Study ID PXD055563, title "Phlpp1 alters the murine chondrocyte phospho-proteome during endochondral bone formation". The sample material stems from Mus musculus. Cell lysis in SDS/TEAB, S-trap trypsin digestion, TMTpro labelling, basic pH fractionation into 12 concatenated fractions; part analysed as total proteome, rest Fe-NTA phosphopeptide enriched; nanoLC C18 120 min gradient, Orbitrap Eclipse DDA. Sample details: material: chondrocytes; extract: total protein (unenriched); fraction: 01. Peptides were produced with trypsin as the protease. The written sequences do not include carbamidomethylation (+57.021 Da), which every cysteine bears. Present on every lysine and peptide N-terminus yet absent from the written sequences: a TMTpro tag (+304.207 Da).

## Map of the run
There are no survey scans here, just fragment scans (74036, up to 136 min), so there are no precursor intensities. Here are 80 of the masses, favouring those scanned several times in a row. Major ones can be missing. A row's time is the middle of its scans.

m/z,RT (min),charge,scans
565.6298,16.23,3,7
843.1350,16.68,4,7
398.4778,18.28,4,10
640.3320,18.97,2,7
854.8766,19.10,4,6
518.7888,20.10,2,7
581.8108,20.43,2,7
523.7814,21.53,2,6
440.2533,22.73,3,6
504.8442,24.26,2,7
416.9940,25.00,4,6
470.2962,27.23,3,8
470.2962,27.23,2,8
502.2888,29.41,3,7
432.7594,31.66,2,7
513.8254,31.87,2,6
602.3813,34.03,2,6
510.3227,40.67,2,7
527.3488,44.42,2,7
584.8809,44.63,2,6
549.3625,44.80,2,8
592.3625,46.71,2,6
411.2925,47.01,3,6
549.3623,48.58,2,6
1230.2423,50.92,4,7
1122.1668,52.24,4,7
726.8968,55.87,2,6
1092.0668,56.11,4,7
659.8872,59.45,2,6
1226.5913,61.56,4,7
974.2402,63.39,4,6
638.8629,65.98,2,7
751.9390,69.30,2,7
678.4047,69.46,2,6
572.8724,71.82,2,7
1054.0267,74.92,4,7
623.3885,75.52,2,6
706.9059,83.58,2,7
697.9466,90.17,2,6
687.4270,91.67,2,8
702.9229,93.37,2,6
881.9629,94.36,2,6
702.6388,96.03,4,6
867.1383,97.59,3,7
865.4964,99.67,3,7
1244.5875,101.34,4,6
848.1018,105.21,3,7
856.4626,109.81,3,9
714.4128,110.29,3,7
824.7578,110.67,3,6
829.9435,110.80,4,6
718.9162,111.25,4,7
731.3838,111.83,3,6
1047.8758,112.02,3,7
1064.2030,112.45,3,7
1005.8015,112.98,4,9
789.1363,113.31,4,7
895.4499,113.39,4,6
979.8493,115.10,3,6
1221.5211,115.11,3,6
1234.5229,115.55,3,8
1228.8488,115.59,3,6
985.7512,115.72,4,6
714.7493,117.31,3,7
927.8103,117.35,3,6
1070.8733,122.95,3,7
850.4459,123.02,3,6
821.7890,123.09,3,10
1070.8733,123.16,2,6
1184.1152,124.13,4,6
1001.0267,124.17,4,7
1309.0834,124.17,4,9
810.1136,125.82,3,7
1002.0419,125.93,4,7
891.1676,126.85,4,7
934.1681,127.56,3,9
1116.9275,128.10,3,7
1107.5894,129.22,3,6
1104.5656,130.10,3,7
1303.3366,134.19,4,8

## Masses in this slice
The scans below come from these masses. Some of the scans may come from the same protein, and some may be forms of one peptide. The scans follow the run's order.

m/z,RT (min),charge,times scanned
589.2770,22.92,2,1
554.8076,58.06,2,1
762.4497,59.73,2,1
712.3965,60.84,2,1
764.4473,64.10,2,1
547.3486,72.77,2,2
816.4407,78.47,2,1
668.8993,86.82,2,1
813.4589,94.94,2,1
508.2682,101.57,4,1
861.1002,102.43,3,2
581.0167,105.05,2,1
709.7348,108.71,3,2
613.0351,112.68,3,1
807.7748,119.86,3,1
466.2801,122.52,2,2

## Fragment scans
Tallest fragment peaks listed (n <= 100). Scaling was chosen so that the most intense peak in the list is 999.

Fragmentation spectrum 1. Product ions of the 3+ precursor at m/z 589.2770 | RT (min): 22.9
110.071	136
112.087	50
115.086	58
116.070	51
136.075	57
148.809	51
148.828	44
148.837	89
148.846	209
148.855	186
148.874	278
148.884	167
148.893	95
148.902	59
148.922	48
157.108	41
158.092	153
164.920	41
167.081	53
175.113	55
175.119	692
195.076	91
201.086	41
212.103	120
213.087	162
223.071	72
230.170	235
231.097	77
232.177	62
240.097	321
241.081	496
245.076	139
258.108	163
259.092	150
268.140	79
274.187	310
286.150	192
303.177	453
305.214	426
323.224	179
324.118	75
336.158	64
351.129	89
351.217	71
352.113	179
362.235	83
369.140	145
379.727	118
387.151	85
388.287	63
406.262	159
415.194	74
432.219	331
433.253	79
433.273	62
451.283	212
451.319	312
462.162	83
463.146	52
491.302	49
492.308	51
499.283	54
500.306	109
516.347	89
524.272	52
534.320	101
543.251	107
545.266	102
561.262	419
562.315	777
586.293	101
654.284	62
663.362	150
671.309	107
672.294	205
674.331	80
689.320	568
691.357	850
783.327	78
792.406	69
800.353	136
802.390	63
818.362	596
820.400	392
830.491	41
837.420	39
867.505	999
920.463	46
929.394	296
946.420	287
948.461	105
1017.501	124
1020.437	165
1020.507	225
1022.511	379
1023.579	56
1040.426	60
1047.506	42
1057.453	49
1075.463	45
Top hit: EQEEQEQEEQR [very strong, 99%]
Protein: tRNA endonuclease ANKZF1 (Ankzf1, Q80UU1)
Matched peaks: {"imm(R-NH3)": 112.087, "y1-H2O": 157.108, "y1-NH3": 158.092, "y1": 175.119, "internal EE-CO": 231.097, "internal QE-H2O": 240.097, "internal EE-H2O": 241.081, "internal QE": 258.108, "internal EE": 259.092, "y2-NH3": 286.150, "y2": 303.177, "tag ion": 305.214, "y5-H2O²⁺": 336.158, "internal QEE-H2O": 369.140, "internal QEE": 387.151, "a1": 406.262, "y3-NH3": 415.194, "y3": 432.219, "a2": 534.320, "y4-H2O": 543.251, "y4": 561.262, "b2": 562.315, "a3": 663.362, "y5-H2O": 671.309, "y5-NH3": 672.294, "b3-NH3": 674.331, "y5": 689.320, "b3": 691.357, "a4": 792.406, "y6-H2O": 800.353, "b4-H2O": 802.390, "y6": 818.362, "b4": 820.400, "a5": 920.463, "y7-NH3": 929.394, "y7": 946.420, "b5": 948.461, "y8-H2O": 1057.453, "y8": 1075.463}

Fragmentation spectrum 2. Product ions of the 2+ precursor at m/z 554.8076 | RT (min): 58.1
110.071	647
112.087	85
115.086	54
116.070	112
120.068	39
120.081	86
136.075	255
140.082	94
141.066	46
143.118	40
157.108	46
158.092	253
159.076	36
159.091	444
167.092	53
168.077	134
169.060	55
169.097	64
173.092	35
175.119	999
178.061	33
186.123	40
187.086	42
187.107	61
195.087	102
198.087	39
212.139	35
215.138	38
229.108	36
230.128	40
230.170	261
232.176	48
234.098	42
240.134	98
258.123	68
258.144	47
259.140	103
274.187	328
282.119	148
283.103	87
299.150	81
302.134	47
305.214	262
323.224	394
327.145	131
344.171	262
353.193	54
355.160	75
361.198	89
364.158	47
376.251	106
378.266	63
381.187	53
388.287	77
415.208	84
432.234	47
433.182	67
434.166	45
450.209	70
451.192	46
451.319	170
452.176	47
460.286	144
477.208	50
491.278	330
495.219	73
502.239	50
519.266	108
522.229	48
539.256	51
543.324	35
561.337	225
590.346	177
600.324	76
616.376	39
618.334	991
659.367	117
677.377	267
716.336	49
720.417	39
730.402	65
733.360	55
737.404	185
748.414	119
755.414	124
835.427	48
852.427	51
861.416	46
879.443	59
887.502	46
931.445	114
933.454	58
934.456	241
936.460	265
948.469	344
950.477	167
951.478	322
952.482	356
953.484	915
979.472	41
Top hit: ADVSAWR [very strong, 99%]
Protein: ATP-dependent RNA helicase DDX24 (Ddx24, Q9ESV0)
Matched peaks: {"imm(R-NH3)": 112.087, "y1-H2O": 157.108, "y1-NH3": 158.092, "imm(W)": 159.091, "y1": 175.119, "internal VSA-H2O": 240.134, "internal VSA": 258.144, "internal DVS": 302.134, "tag ion": 305.214, "y2-NH3": 344.171, "y2": 361.198, "b1": 376.251, "y3-NH3": 415.208, "y3": 432.234, "b2": 491.278, "y4-NH3": 502.239, "y4": 519.266, "b3": 590.346, "y5-H2O": 600.324, "y5": 618.334, "b4-H2O": 659.367, "b4": 677.377, "y6-NH3": 716.336, "a5": 720.417, "b5-H2O": 730.402, "y6": 733.360, "b5": 748.414}

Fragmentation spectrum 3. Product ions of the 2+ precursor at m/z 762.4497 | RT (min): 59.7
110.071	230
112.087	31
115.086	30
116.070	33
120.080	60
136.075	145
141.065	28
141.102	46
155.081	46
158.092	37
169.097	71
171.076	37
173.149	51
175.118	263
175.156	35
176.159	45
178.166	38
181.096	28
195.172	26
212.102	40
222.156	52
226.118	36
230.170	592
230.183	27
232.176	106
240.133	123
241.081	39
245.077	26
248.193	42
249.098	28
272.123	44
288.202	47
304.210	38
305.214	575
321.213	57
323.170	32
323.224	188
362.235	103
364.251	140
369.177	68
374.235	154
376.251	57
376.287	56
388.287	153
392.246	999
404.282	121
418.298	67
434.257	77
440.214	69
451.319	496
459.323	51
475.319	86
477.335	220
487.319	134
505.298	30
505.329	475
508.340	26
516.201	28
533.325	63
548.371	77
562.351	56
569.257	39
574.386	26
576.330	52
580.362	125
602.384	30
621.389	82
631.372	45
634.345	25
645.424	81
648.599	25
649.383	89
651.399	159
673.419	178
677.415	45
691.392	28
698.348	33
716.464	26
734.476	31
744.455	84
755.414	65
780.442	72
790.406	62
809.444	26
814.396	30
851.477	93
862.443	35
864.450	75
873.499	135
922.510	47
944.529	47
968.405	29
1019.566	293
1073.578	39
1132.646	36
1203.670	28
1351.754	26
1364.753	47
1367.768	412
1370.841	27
Top hit: SLPAAEAEK [very strong, 99%]
Protein: Kinetochore-associated protein 1 (Kntc1, Q8C3Y4)
Matched peaks: {"internal PAA": 240.133, "internal AAE": 272.123, "tag ion": 305.214, "a1": 364.251, "internal PAAE": 369.177, "b1": 392.246, "internal PAAEA": 440.214, "y1": 451.319, "a2": 477.335, "b2-H2O": 487.319, "b2": 505.329, "y2-H2O": 562.351, "internal PAAEAE": 569.257, "a3": 574.386, "y2": 580.362, "b3": 602.384, "a4": 645.424, "y3": 651.399, "b4": 673.419, "a5": 716.464, "b5": 744.455, "y4": 780.442, "y5": 851.477, "b6": 873.499, "y6": 922.510, "b7": 944.529, "y7": 1019.566, "b8": 1073.578, "y8": 1132.646}

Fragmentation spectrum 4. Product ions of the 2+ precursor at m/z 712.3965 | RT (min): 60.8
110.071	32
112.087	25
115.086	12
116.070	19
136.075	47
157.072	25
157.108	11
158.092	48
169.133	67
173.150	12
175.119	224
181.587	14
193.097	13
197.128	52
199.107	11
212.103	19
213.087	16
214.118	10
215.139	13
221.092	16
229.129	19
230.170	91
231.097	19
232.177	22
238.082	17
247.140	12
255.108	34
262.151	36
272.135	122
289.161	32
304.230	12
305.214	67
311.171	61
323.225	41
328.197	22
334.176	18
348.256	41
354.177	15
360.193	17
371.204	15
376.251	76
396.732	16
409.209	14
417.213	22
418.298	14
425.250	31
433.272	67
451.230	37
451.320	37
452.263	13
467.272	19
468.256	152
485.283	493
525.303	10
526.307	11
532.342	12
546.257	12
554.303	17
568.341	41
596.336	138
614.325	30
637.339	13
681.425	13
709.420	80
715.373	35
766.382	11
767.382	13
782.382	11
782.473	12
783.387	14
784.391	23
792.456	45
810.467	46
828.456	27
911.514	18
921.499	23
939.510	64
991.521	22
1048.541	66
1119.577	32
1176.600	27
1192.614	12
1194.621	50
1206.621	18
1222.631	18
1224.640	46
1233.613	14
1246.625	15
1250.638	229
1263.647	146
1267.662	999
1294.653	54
Top hit: AGYLTEPVNR [very strong, 99%]
Protein: Glycerol-3-phosphate dehydrogenase, mitochondrial (Gpd2, Q64521)
Matched peaks: {"imm(R-NH3)": 112.087, "imm(Y)": 136.075, "y1-H2O": 157.108, "y1-NH3": 158.092, "y1": 175.119, "y2-NH3": 272.135, "y2": 289.161, "tag ion": 305.214, "internal PVN": 311.171, "internal GYL": 334.176, "a1": 348.256, "y3-NH3": 371.204, "b1": 376.251, "b2": 433.272, "y4-H2O": 467.272, "y4-NH3": 468.256, "y4": 485.283, "a3": 568.341, "b3": 596.336, "y5": 614.325, "a4": 681.425, "b4": 709.420, "y6": 715.373, "a5": 782.473, "b5-H2O": 792.456, "b5": 810.467, "y7": 828.456, "a6": 911.514, "b6-H2O": 921.499, "b6": 939.510, "y8": 991.521, "y9": 1048.541}

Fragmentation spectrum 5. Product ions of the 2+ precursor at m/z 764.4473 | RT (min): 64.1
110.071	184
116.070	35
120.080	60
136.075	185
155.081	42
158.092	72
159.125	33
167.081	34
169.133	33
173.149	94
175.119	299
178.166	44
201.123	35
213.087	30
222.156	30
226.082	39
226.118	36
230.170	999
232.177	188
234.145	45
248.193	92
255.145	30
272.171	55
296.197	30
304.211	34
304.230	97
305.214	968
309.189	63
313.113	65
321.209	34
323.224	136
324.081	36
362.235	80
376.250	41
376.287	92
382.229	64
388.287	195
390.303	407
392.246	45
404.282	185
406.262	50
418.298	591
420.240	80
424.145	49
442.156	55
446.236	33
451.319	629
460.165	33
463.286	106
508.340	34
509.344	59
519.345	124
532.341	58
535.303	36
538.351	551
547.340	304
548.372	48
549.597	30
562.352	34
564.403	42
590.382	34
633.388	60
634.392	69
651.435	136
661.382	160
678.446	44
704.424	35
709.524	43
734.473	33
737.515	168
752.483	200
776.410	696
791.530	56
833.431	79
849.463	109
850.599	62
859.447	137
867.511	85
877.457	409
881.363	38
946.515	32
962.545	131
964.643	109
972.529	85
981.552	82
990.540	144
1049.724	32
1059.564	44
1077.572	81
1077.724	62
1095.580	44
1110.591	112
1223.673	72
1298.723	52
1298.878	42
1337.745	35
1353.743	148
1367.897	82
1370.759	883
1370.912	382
Top hit: LENDTISK [very strong, 99%]
Protein: Coiled-coil domain-containing protein 6 (Ccdc6, D3YZP9)
Matched peaks: {"tag ion": 305.214, "a1": 390.303, "b1": 418.298, "y1": 451.319, "internal ENDT": 460.165, "a2": 519.345, "y2": 538.351, "b2": 547.340, "a3": 633.388, "y3": 651.435, "b3": 661.382, "y4-H2O": 734.473, "y4": 752.483, "b4": 776.410, "a5": 849.463, "b5-H2O": 859.447, "y5": 867.511, "b5": 877.457, "a6": 962.545, "b6-H2O": 972.529, "y6": 981.552, "b6": 990.540, "b7-H2O": 1059.564, "b7": 1077.572, "y7": 1110.591}

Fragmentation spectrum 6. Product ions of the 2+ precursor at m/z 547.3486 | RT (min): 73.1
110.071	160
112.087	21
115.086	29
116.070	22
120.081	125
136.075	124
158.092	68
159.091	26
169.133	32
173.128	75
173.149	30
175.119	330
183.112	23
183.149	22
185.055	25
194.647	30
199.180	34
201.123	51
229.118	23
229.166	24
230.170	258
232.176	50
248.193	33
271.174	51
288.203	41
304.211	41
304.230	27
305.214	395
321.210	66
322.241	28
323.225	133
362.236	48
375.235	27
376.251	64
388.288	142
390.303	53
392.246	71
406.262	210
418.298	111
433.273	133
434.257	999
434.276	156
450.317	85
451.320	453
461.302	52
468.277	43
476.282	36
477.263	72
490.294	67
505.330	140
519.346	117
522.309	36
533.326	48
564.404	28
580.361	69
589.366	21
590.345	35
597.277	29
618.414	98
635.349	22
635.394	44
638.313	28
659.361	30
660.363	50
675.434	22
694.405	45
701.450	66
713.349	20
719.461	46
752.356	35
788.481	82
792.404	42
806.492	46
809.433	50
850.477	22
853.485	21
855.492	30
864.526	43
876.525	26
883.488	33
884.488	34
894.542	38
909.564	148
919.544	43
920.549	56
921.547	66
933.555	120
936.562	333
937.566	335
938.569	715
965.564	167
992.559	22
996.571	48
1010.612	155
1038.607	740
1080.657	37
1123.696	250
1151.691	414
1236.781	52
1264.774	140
Top hit: SLITSIR [strong, 85%]; or anything else [very weak, 15%]
Protein: Talin-2 (Tln2, Q71LX4) (or a close relative)
Matched peaks: {"imm(R-NH3)": 112.087, "y1-NH3": 158.092, "y1": 175.119, "y2-NH3": 271.174, "y2": 288.203, "tag ion": 305.214, "y3": 375.235, "b1": 392.246, "y4": 476.282, "b2": 505.330, "y5": 589.366, "b3": 618.414, "b4-H2O": 701.450, "b4": 719.461, "b5-H2O": 788.481, "b5": 806.492}

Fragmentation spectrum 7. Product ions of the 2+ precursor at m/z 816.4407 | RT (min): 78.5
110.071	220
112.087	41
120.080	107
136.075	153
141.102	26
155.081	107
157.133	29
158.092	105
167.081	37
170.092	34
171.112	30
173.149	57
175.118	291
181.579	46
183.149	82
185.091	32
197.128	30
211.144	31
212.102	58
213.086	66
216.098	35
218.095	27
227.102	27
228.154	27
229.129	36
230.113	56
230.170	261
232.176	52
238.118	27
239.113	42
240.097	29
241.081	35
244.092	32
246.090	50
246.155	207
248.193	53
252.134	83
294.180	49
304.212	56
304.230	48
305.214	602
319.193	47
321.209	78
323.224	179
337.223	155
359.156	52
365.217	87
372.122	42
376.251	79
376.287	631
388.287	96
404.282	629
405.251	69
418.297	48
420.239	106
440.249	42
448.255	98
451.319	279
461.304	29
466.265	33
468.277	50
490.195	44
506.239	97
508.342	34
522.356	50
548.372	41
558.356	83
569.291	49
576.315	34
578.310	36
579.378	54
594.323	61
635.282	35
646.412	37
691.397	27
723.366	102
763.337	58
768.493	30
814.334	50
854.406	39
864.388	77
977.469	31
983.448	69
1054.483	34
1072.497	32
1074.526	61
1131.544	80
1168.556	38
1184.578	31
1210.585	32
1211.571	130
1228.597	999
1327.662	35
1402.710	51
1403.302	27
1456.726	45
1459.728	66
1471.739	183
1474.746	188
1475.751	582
Top hit: VPGPLTQEMEAR [very strong, 99%]
Protein: tRNA endonuclease ANKZF1 (Ankzf1, Q80UU1)
Matched peaks: {"imm(R-NH3)": 112.087, "y1-NH3": 158.092, "y1": 175.118, "y2-NH3": 229.129, "y2": 246.155, "internal PGP": 252.134, "tag ion": 305.214, "internal TQE": 359.156, "internal PGPL": 365.217, "a1": 376.287, "b1": 404.282, "internal PLTQ": 440.249, "internal PGPLT": 466.265, "internal TQEM": 490.195, "y4": 506.239, "b3": 558.356, "internal PLTQE": 569.291, "internal PGPLTQ": 594.323, "y5": 635.282, "y6": 763.337, "b5": 768.493, "y7": 864.388, "y8": 977.469, "y9": 1074.526, "y10": 1131.544, "y11-H2O": 1210.585, "y11-NH3": 1211.571, "y11": 1228.597}

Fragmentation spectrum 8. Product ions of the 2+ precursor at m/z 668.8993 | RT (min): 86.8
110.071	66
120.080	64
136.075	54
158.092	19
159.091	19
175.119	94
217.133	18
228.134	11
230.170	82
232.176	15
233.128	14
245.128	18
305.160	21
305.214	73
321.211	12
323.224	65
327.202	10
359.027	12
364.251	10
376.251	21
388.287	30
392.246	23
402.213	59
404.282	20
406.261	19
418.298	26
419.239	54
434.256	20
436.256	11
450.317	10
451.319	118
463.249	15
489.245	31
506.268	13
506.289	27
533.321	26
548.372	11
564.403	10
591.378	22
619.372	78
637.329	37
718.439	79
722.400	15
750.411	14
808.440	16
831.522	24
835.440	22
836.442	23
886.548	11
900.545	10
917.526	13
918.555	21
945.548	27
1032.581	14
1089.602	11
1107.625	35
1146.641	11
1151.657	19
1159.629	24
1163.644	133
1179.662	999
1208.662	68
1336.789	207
Top hit: SGGIVISPFR [very strong, 99%]
Protein: Coiled-coil domain-containing protein 6 (Ccdc6, D3YZP9)
Matched peaks: {"imm(F)": 120.080, "y1-NH3": 158.092, "y1": 175.119, "internal GGI": 228.134, "y2-NH3": 305.160, "tag ion": 305.214, "internal GGIV": 327.202, "a1": 364.251, "b1": 392.246, "y3-NH3": 402.213, "y3": 419.239, "y8-NH3²⁺": 436.256, "y4-NH3": 489.245, "y4": 506.268, "b3": 506.289, "a4": 591.378, "b4": 619.372, "b5": 718.439, "b6": 831.522, "b7-H2O": 900.545, "b7": 918.555, "y9": 945.548, "precursor": 1336.789}

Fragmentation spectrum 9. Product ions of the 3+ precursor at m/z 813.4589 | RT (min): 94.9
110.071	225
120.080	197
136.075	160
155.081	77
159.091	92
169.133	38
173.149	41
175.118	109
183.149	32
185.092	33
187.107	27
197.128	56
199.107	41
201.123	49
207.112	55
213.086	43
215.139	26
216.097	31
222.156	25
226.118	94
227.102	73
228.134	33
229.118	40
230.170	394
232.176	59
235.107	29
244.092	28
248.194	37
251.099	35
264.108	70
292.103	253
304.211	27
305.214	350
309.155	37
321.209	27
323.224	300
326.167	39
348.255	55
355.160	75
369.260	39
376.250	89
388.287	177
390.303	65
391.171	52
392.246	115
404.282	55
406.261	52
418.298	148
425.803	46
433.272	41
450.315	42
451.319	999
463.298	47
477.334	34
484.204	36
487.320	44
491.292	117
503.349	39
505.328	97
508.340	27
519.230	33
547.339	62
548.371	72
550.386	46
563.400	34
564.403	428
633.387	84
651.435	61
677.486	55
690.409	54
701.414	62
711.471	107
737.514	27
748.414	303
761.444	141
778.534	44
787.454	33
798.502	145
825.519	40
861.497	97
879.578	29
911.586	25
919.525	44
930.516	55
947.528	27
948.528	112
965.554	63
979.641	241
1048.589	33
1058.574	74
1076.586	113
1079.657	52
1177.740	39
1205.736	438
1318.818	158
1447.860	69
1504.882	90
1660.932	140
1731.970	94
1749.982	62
Top hit: SLQDLSQPGAEETTLLK [very strong, 99%]
Protein: MKIAA0297 protein (Tecpr2, Q6ZQE1)
Matched peaks: {"internal PGA": 226.118, "tag ion": 305.214, "internal PGAE": 355.160, "b1": 392.246, "y1": 451.319, "a2": 477.334, "internal PGAEE": 484.204, "b2-H2O": 487.320, "b2": 505.328, "y2": 564.403, "b3": 633.387, "y3": 677.486, "b4": 748.414, "y4": 778.534, "b5": 861.497, "y5": 879.578, "b6-H2O": 930.516, "b6": 948.528, "a7": 1048.589, "b7-H2O": 1058.574, "b7": 1076.586}
Apparently also in the isolation window: TVAGGAWTYNTTSAVTVK/3 at m/z 812.45, with y2 550.386, y3 651.435, b5 690.409, b6 761.444, b7 947.528

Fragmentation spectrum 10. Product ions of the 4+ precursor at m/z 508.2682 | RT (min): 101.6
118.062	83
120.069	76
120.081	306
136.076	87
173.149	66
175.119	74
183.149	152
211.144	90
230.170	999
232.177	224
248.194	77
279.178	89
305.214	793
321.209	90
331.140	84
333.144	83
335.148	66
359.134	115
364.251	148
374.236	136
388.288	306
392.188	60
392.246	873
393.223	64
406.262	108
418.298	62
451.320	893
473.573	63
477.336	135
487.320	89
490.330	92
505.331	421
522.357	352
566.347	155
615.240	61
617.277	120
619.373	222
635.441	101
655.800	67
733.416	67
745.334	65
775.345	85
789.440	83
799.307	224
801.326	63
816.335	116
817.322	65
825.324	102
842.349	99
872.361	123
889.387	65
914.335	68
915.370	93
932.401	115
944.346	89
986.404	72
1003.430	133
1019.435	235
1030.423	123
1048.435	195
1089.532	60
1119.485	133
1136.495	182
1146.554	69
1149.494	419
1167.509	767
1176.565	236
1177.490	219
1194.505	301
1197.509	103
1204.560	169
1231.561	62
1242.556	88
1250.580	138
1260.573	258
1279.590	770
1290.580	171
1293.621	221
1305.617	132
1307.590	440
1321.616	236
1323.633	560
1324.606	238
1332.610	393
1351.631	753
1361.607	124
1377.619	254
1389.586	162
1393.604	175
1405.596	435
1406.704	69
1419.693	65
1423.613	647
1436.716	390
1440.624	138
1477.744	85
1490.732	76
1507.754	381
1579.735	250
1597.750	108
Top hit: SMTLFDTAWEAK, carrying a sodium ion in place of a proton (+21.982 Da) at an undetermined site [strong, 90%]
Protein: Kinetochore-associated protein 1 (Kntc1, Q8C3Y4)
Matched peaks: {"imm(F)": 120.081, "tag ion": 305.214, "a1": 364.251, "b1": 392.246, "y1": 451.320, "y2-NH3": 505.331, "y2": 522.357, "y7": 1146.554, "y8": 1293.621, "y9": 1406.704, "y10-NH3": 1490.732, "y10": 1507.754, "b11": 1579.735}

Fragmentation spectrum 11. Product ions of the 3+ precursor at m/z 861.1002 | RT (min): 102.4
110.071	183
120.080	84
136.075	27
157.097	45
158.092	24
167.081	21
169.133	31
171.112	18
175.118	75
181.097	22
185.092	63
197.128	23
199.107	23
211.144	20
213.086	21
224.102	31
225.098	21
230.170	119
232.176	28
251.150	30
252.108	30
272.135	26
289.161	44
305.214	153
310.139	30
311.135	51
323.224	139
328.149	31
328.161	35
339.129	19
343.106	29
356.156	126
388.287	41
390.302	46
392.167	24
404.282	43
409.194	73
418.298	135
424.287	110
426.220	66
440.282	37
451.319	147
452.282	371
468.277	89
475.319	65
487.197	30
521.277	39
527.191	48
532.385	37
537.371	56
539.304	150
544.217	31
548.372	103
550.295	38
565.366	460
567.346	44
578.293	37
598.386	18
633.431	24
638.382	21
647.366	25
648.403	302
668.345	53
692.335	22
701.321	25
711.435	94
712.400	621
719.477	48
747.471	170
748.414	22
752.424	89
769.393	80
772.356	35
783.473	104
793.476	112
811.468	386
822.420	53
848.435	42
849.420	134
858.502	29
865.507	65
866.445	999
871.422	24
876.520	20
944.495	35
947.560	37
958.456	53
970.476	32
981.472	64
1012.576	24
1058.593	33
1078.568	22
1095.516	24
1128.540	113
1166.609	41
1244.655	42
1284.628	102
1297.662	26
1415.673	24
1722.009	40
Top hit: FIM[Oxidation]VPSGNMGVFDPTEIHNR [very strong, 99%]
Protein: Protein cornichon homolog 4 (Cnih4, Q9CX13)
Matched peaks: {"imm(H)": 110.071, "imm(F)": 120.080, "internal GV": 157.097, "y1-NH3": 158.092, "internal PS-H2O": 167.081, "internal VP-CO": 169.133, "internal PT-CO": 171.112, "y1": 175.118, "internal PT-H2O": 181.097, "internal PS": 185.092, "internal VP": 197.128, "internal PT": 199.107, "internal DP": 213.086, "internal IH": 251.150, "internal HN": 252.108, "y2-NH3": 272.135, "y2": 289.161, "tag ion": 305.214, "internal PTE-H2O": 310.139, "internal PTE": 328.149, "internal PSGN": 356.156, "y3-NH3": 409.194, "a1": 424.287, "y3": 426.220, "b1": 452.282, "internal PSGNM": 487.197, "a2": 537.371, "y4": 539.304, "internal PSGNMG": 544.217, "b2": 565.366, "internal PTEIH": 578.293, "b3-CH4SO": 648.403, "y5": 668.345, "internal PTEIHN": 692.335, "b3": 712.400, "b4-CH4SO": 747.471, "y6": 769.393, "a4": 783.473, "b4": 811.468, "y7-H2O": 848.435, "y7-NH3": 849.420, "y7": 866.445, "y8": 981.472, "y9": 1128.540, "b8": 1166.609, "y11": 1284.628, "b9": 1297.662, "y12": 1415.673}

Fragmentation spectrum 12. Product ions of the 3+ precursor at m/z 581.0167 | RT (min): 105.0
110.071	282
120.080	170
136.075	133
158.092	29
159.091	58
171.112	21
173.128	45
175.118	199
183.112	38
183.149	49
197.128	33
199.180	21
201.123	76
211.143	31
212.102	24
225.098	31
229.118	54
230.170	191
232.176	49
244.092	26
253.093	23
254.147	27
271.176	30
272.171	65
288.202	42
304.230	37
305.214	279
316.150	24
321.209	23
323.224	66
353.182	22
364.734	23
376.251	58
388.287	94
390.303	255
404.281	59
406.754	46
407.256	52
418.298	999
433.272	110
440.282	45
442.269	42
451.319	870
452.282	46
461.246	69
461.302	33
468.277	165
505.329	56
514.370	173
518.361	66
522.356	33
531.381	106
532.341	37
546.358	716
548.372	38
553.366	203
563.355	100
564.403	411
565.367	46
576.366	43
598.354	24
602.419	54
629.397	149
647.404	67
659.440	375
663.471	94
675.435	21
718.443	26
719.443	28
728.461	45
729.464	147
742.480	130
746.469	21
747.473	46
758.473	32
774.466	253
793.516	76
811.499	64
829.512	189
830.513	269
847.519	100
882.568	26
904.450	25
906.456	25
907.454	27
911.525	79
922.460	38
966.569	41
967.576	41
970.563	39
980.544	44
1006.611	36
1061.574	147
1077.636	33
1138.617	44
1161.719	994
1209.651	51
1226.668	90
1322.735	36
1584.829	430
Top hit: unknown

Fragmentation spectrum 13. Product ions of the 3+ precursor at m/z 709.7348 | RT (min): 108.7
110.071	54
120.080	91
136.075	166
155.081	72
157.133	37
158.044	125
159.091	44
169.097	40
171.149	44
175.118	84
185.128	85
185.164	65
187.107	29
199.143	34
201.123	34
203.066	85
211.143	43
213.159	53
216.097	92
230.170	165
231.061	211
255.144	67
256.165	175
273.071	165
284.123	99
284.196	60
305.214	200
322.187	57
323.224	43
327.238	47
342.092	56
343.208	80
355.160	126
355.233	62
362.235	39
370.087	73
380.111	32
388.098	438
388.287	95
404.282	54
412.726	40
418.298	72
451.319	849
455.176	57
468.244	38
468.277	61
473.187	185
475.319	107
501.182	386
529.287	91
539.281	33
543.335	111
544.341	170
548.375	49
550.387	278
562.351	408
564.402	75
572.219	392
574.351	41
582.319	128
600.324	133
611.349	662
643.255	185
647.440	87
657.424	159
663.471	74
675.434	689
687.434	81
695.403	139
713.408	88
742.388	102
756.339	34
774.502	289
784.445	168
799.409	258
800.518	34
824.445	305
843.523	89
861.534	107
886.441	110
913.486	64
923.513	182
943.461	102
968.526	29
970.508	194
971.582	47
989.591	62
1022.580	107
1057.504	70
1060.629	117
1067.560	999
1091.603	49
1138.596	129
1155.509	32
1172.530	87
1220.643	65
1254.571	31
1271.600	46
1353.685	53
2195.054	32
Top hit: GLSLVSQAPGEALAWAPR [very strong, 99%]
Protein: tRNA endonuclease ANKZF1 (Ankzf1, Q80UU1)
Matched peaks: {"imm(W)": 159.091, "y1": 175.118, "y2-NH3": 255.144, "internal ALA": 256.165, "internal PGE": 284.123, "tag ion": 305.214, "y3": 343.208, "internal APGE": 355.160, "b1": 362.235, "internal PGEAL": 468.244, "b2": 475.319, "y4": 529.287, "internal PGEALA": 539.281, "b3-H2O": 544.341, "b3": 562.351, "y5": 600.324, "a4": 647.440, "b4-H2O": 657.424, "b4": 675.434, "y6": 713.408, "b5": 774.502, "y7": 784.445, "b6-H2O": 843.523, "b6": 861.534, "y8": 913.486, "y9": 970.508, "b7-H2O": 971.582, "b7": 989.591, "b8": 1060.629, "y10": 1067.560, "y11": 1138.596, "y13": 1353.685}

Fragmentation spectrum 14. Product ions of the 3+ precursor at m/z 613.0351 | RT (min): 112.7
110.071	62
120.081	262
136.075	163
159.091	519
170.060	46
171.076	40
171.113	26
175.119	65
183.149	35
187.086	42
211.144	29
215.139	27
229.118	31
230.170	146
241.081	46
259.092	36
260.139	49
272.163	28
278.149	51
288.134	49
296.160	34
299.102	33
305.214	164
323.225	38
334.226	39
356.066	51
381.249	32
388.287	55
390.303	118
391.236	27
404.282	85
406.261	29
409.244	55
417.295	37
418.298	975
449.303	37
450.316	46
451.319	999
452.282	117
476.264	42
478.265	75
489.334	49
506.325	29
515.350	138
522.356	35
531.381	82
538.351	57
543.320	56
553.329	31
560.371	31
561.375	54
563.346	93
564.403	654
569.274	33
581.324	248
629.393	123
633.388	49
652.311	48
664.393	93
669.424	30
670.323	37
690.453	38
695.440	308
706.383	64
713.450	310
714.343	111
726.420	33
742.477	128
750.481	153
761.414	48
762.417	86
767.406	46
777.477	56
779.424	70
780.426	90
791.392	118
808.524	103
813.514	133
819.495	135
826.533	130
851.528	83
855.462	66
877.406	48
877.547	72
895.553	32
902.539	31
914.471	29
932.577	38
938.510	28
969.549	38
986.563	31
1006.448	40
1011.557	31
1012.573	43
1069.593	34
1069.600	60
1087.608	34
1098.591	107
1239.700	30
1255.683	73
Top hit: LPPTLCTWLK [very strong, 99%]
Protein: Rab3 GTPase-activating protein non-catalytic subunit (Rab3gap2, Q8BMG7)
Matched peaks: {"imm(W)": 159.091, "internal TL": 215.139, "internal TW-CO": 260.139, "internal PPT-H2O": 278.149, "internal TW": 288.134, "internal PPT": 296.160, "tag ion": 305.214, "a1": 390.303, "internal PPTL": 409.244, "b1": 418.298, "y1": 451.319, "b2": 515.350, "y2": 564.403, "internal PPTLC": 569.274, "internal PPTLCT": 670.323, "b4-H2O": 695.440, "b4": 713.450, "y3": 750.481, "b5-H2O": 808.524, "b5": 826.533, "y4": 851.528, "b6": 986.563, "y5": 1011.557, "b7-H2O": 1069.600, "b7": 1087.608, "b8-H2O": 1255.683}

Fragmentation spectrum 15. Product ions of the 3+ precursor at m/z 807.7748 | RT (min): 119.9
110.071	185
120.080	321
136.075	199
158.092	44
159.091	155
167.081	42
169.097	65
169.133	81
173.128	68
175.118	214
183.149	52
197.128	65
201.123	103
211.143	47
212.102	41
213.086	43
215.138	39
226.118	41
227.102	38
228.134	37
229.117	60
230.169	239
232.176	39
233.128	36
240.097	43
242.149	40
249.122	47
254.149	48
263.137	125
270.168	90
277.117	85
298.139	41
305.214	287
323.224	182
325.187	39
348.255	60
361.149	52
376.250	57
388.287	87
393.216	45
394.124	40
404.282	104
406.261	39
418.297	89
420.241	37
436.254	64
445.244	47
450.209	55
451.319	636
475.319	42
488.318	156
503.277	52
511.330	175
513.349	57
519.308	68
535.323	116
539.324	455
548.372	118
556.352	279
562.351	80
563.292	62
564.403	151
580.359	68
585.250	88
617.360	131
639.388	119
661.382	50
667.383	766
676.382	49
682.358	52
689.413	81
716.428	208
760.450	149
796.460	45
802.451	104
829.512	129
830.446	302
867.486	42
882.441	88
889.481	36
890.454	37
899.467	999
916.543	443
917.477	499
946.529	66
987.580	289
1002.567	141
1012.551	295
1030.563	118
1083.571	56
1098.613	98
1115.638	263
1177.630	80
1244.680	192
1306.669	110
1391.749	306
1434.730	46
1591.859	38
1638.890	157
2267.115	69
Top hit: PHQYSIFEQASIVESLLR [very strong, 99%]
Protein: Mesoderm-specific transcript protein (Mest, Q07646)
Matched peaks: {"imm(H)": 110.071, "imm(F)": 120.080, "imm(Y)": 136.075, "y1-NH3": 158.092, "internal SI-CO": 173.128, "y1": 175.118, "internal SI": 201.123, "internal VE": 229.117, "internal FE-CO": 249.122, "b2²⁺": 270.168, "internal FE": 277.117, "tag ion": 305.214, "b3-H2O²⁺": 325.187, "y4": 488.318, "a2": 511.330, "b2": 539.324, "y5": 617.360, "a3": 639.388, "b3": 667.383, "y6": 716.428, "a4": 802.451, "y7": 829.512, "b4": 830.446, "a5": 889.481, "b5-H2O": 899.467, "y8": 916.543, "b5": 917.477, "y9": 987.580, "a6": 1002.567, "b6-H2O": 1012.551, "b6": 1030.563, "y10-NH3": 1098.613, "y10": 1115.638, "b7": 1177.630, "y11": 1244.680, "b8": 1306.669, "y12": 1391.749, "b9": 1434.730, "y14": 1591.859}

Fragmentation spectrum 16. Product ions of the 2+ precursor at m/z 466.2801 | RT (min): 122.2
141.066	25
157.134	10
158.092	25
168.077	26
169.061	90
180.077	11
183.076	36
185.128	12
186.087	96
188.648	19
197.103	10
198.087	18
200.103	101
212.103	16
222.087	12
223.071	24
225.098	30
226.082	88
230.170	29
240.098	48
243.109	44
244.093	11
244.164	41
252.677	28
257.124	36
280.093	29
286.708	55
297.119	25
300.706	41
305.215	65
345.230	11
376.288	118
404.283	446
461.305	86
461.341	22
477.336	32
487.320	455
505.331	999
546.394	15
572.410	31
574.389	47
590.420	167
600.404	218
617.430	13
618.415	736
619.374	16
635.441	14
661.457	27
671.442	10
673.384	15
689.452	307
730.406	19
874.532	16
Top hit: unknown

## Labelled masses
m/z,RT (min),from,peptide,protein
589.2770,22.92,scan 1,EQEEQEQEEQR,Ankzf1
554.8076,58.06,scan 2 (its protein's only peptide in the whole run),ADVSAWR,Ddx24 (rests on one peptide)
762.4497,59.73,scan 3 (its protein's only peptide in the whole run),SLPAAEAEK,Kntc1 (rests on one peptide)
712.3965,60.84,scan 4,AGYLTEPVNR,Gpd2
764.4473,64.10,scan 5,LENDTISK,Ccdc6
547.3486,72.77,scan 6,SLITSIR,Tln2 (or a close relative)
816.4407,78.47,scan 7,VPGPLTQEMEAR,Ankzf1
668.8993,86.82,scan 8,SGGIVISPFR,Ccdc6
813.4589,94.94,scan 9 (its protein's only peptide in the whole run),SLQDLSQPGAEETTLLK,Tecpr2 (rests on one peptide)
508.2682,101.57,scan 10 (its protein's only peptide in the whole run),"SMTLFDTAWEAK and a sodium ion in place of a proton (+21.982 Da), position not fixed by the fragments",Kntc1 (rests on one peptide)
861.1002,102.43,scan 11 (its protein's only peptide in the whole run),FIM[Oxidation]VPSGNMGVFDPTEIHNR,Cnih4 (rests on one peptide)
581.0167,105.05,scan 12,unlabelled,-
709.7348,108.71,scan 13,GLSLVSQAPGEALAWAPR,Ankzf1
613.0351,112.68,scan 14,LPPTLCTWLK,Rab3gap2
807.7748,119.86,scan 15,PHQYSIFEQASIVESLLR,Mest
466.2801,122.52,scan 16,unlabelled,-

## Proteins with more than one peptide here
- Scans 1, 7 and 13: 3 peptides of tRNA endonuclease ANKZF1 (Ankzf1, Q80UU1). These scans cover residues 54-71, 624-635 and 659-669 of its 748 residues.
- Scans 3 and 10: 2 peptides of Kinetochore-associated protein 1 (Kntc1, Q8C3Y4). These scans cover residues 771-782 and 917-925 of its 2207 residues.
- Scans 5 and 8: 2 peptides of Coiled-coil domain-containing protein 6 (Ccdc6, D3YZP9). These scans cover residues 39-48 and 174-181 of its 469 residues.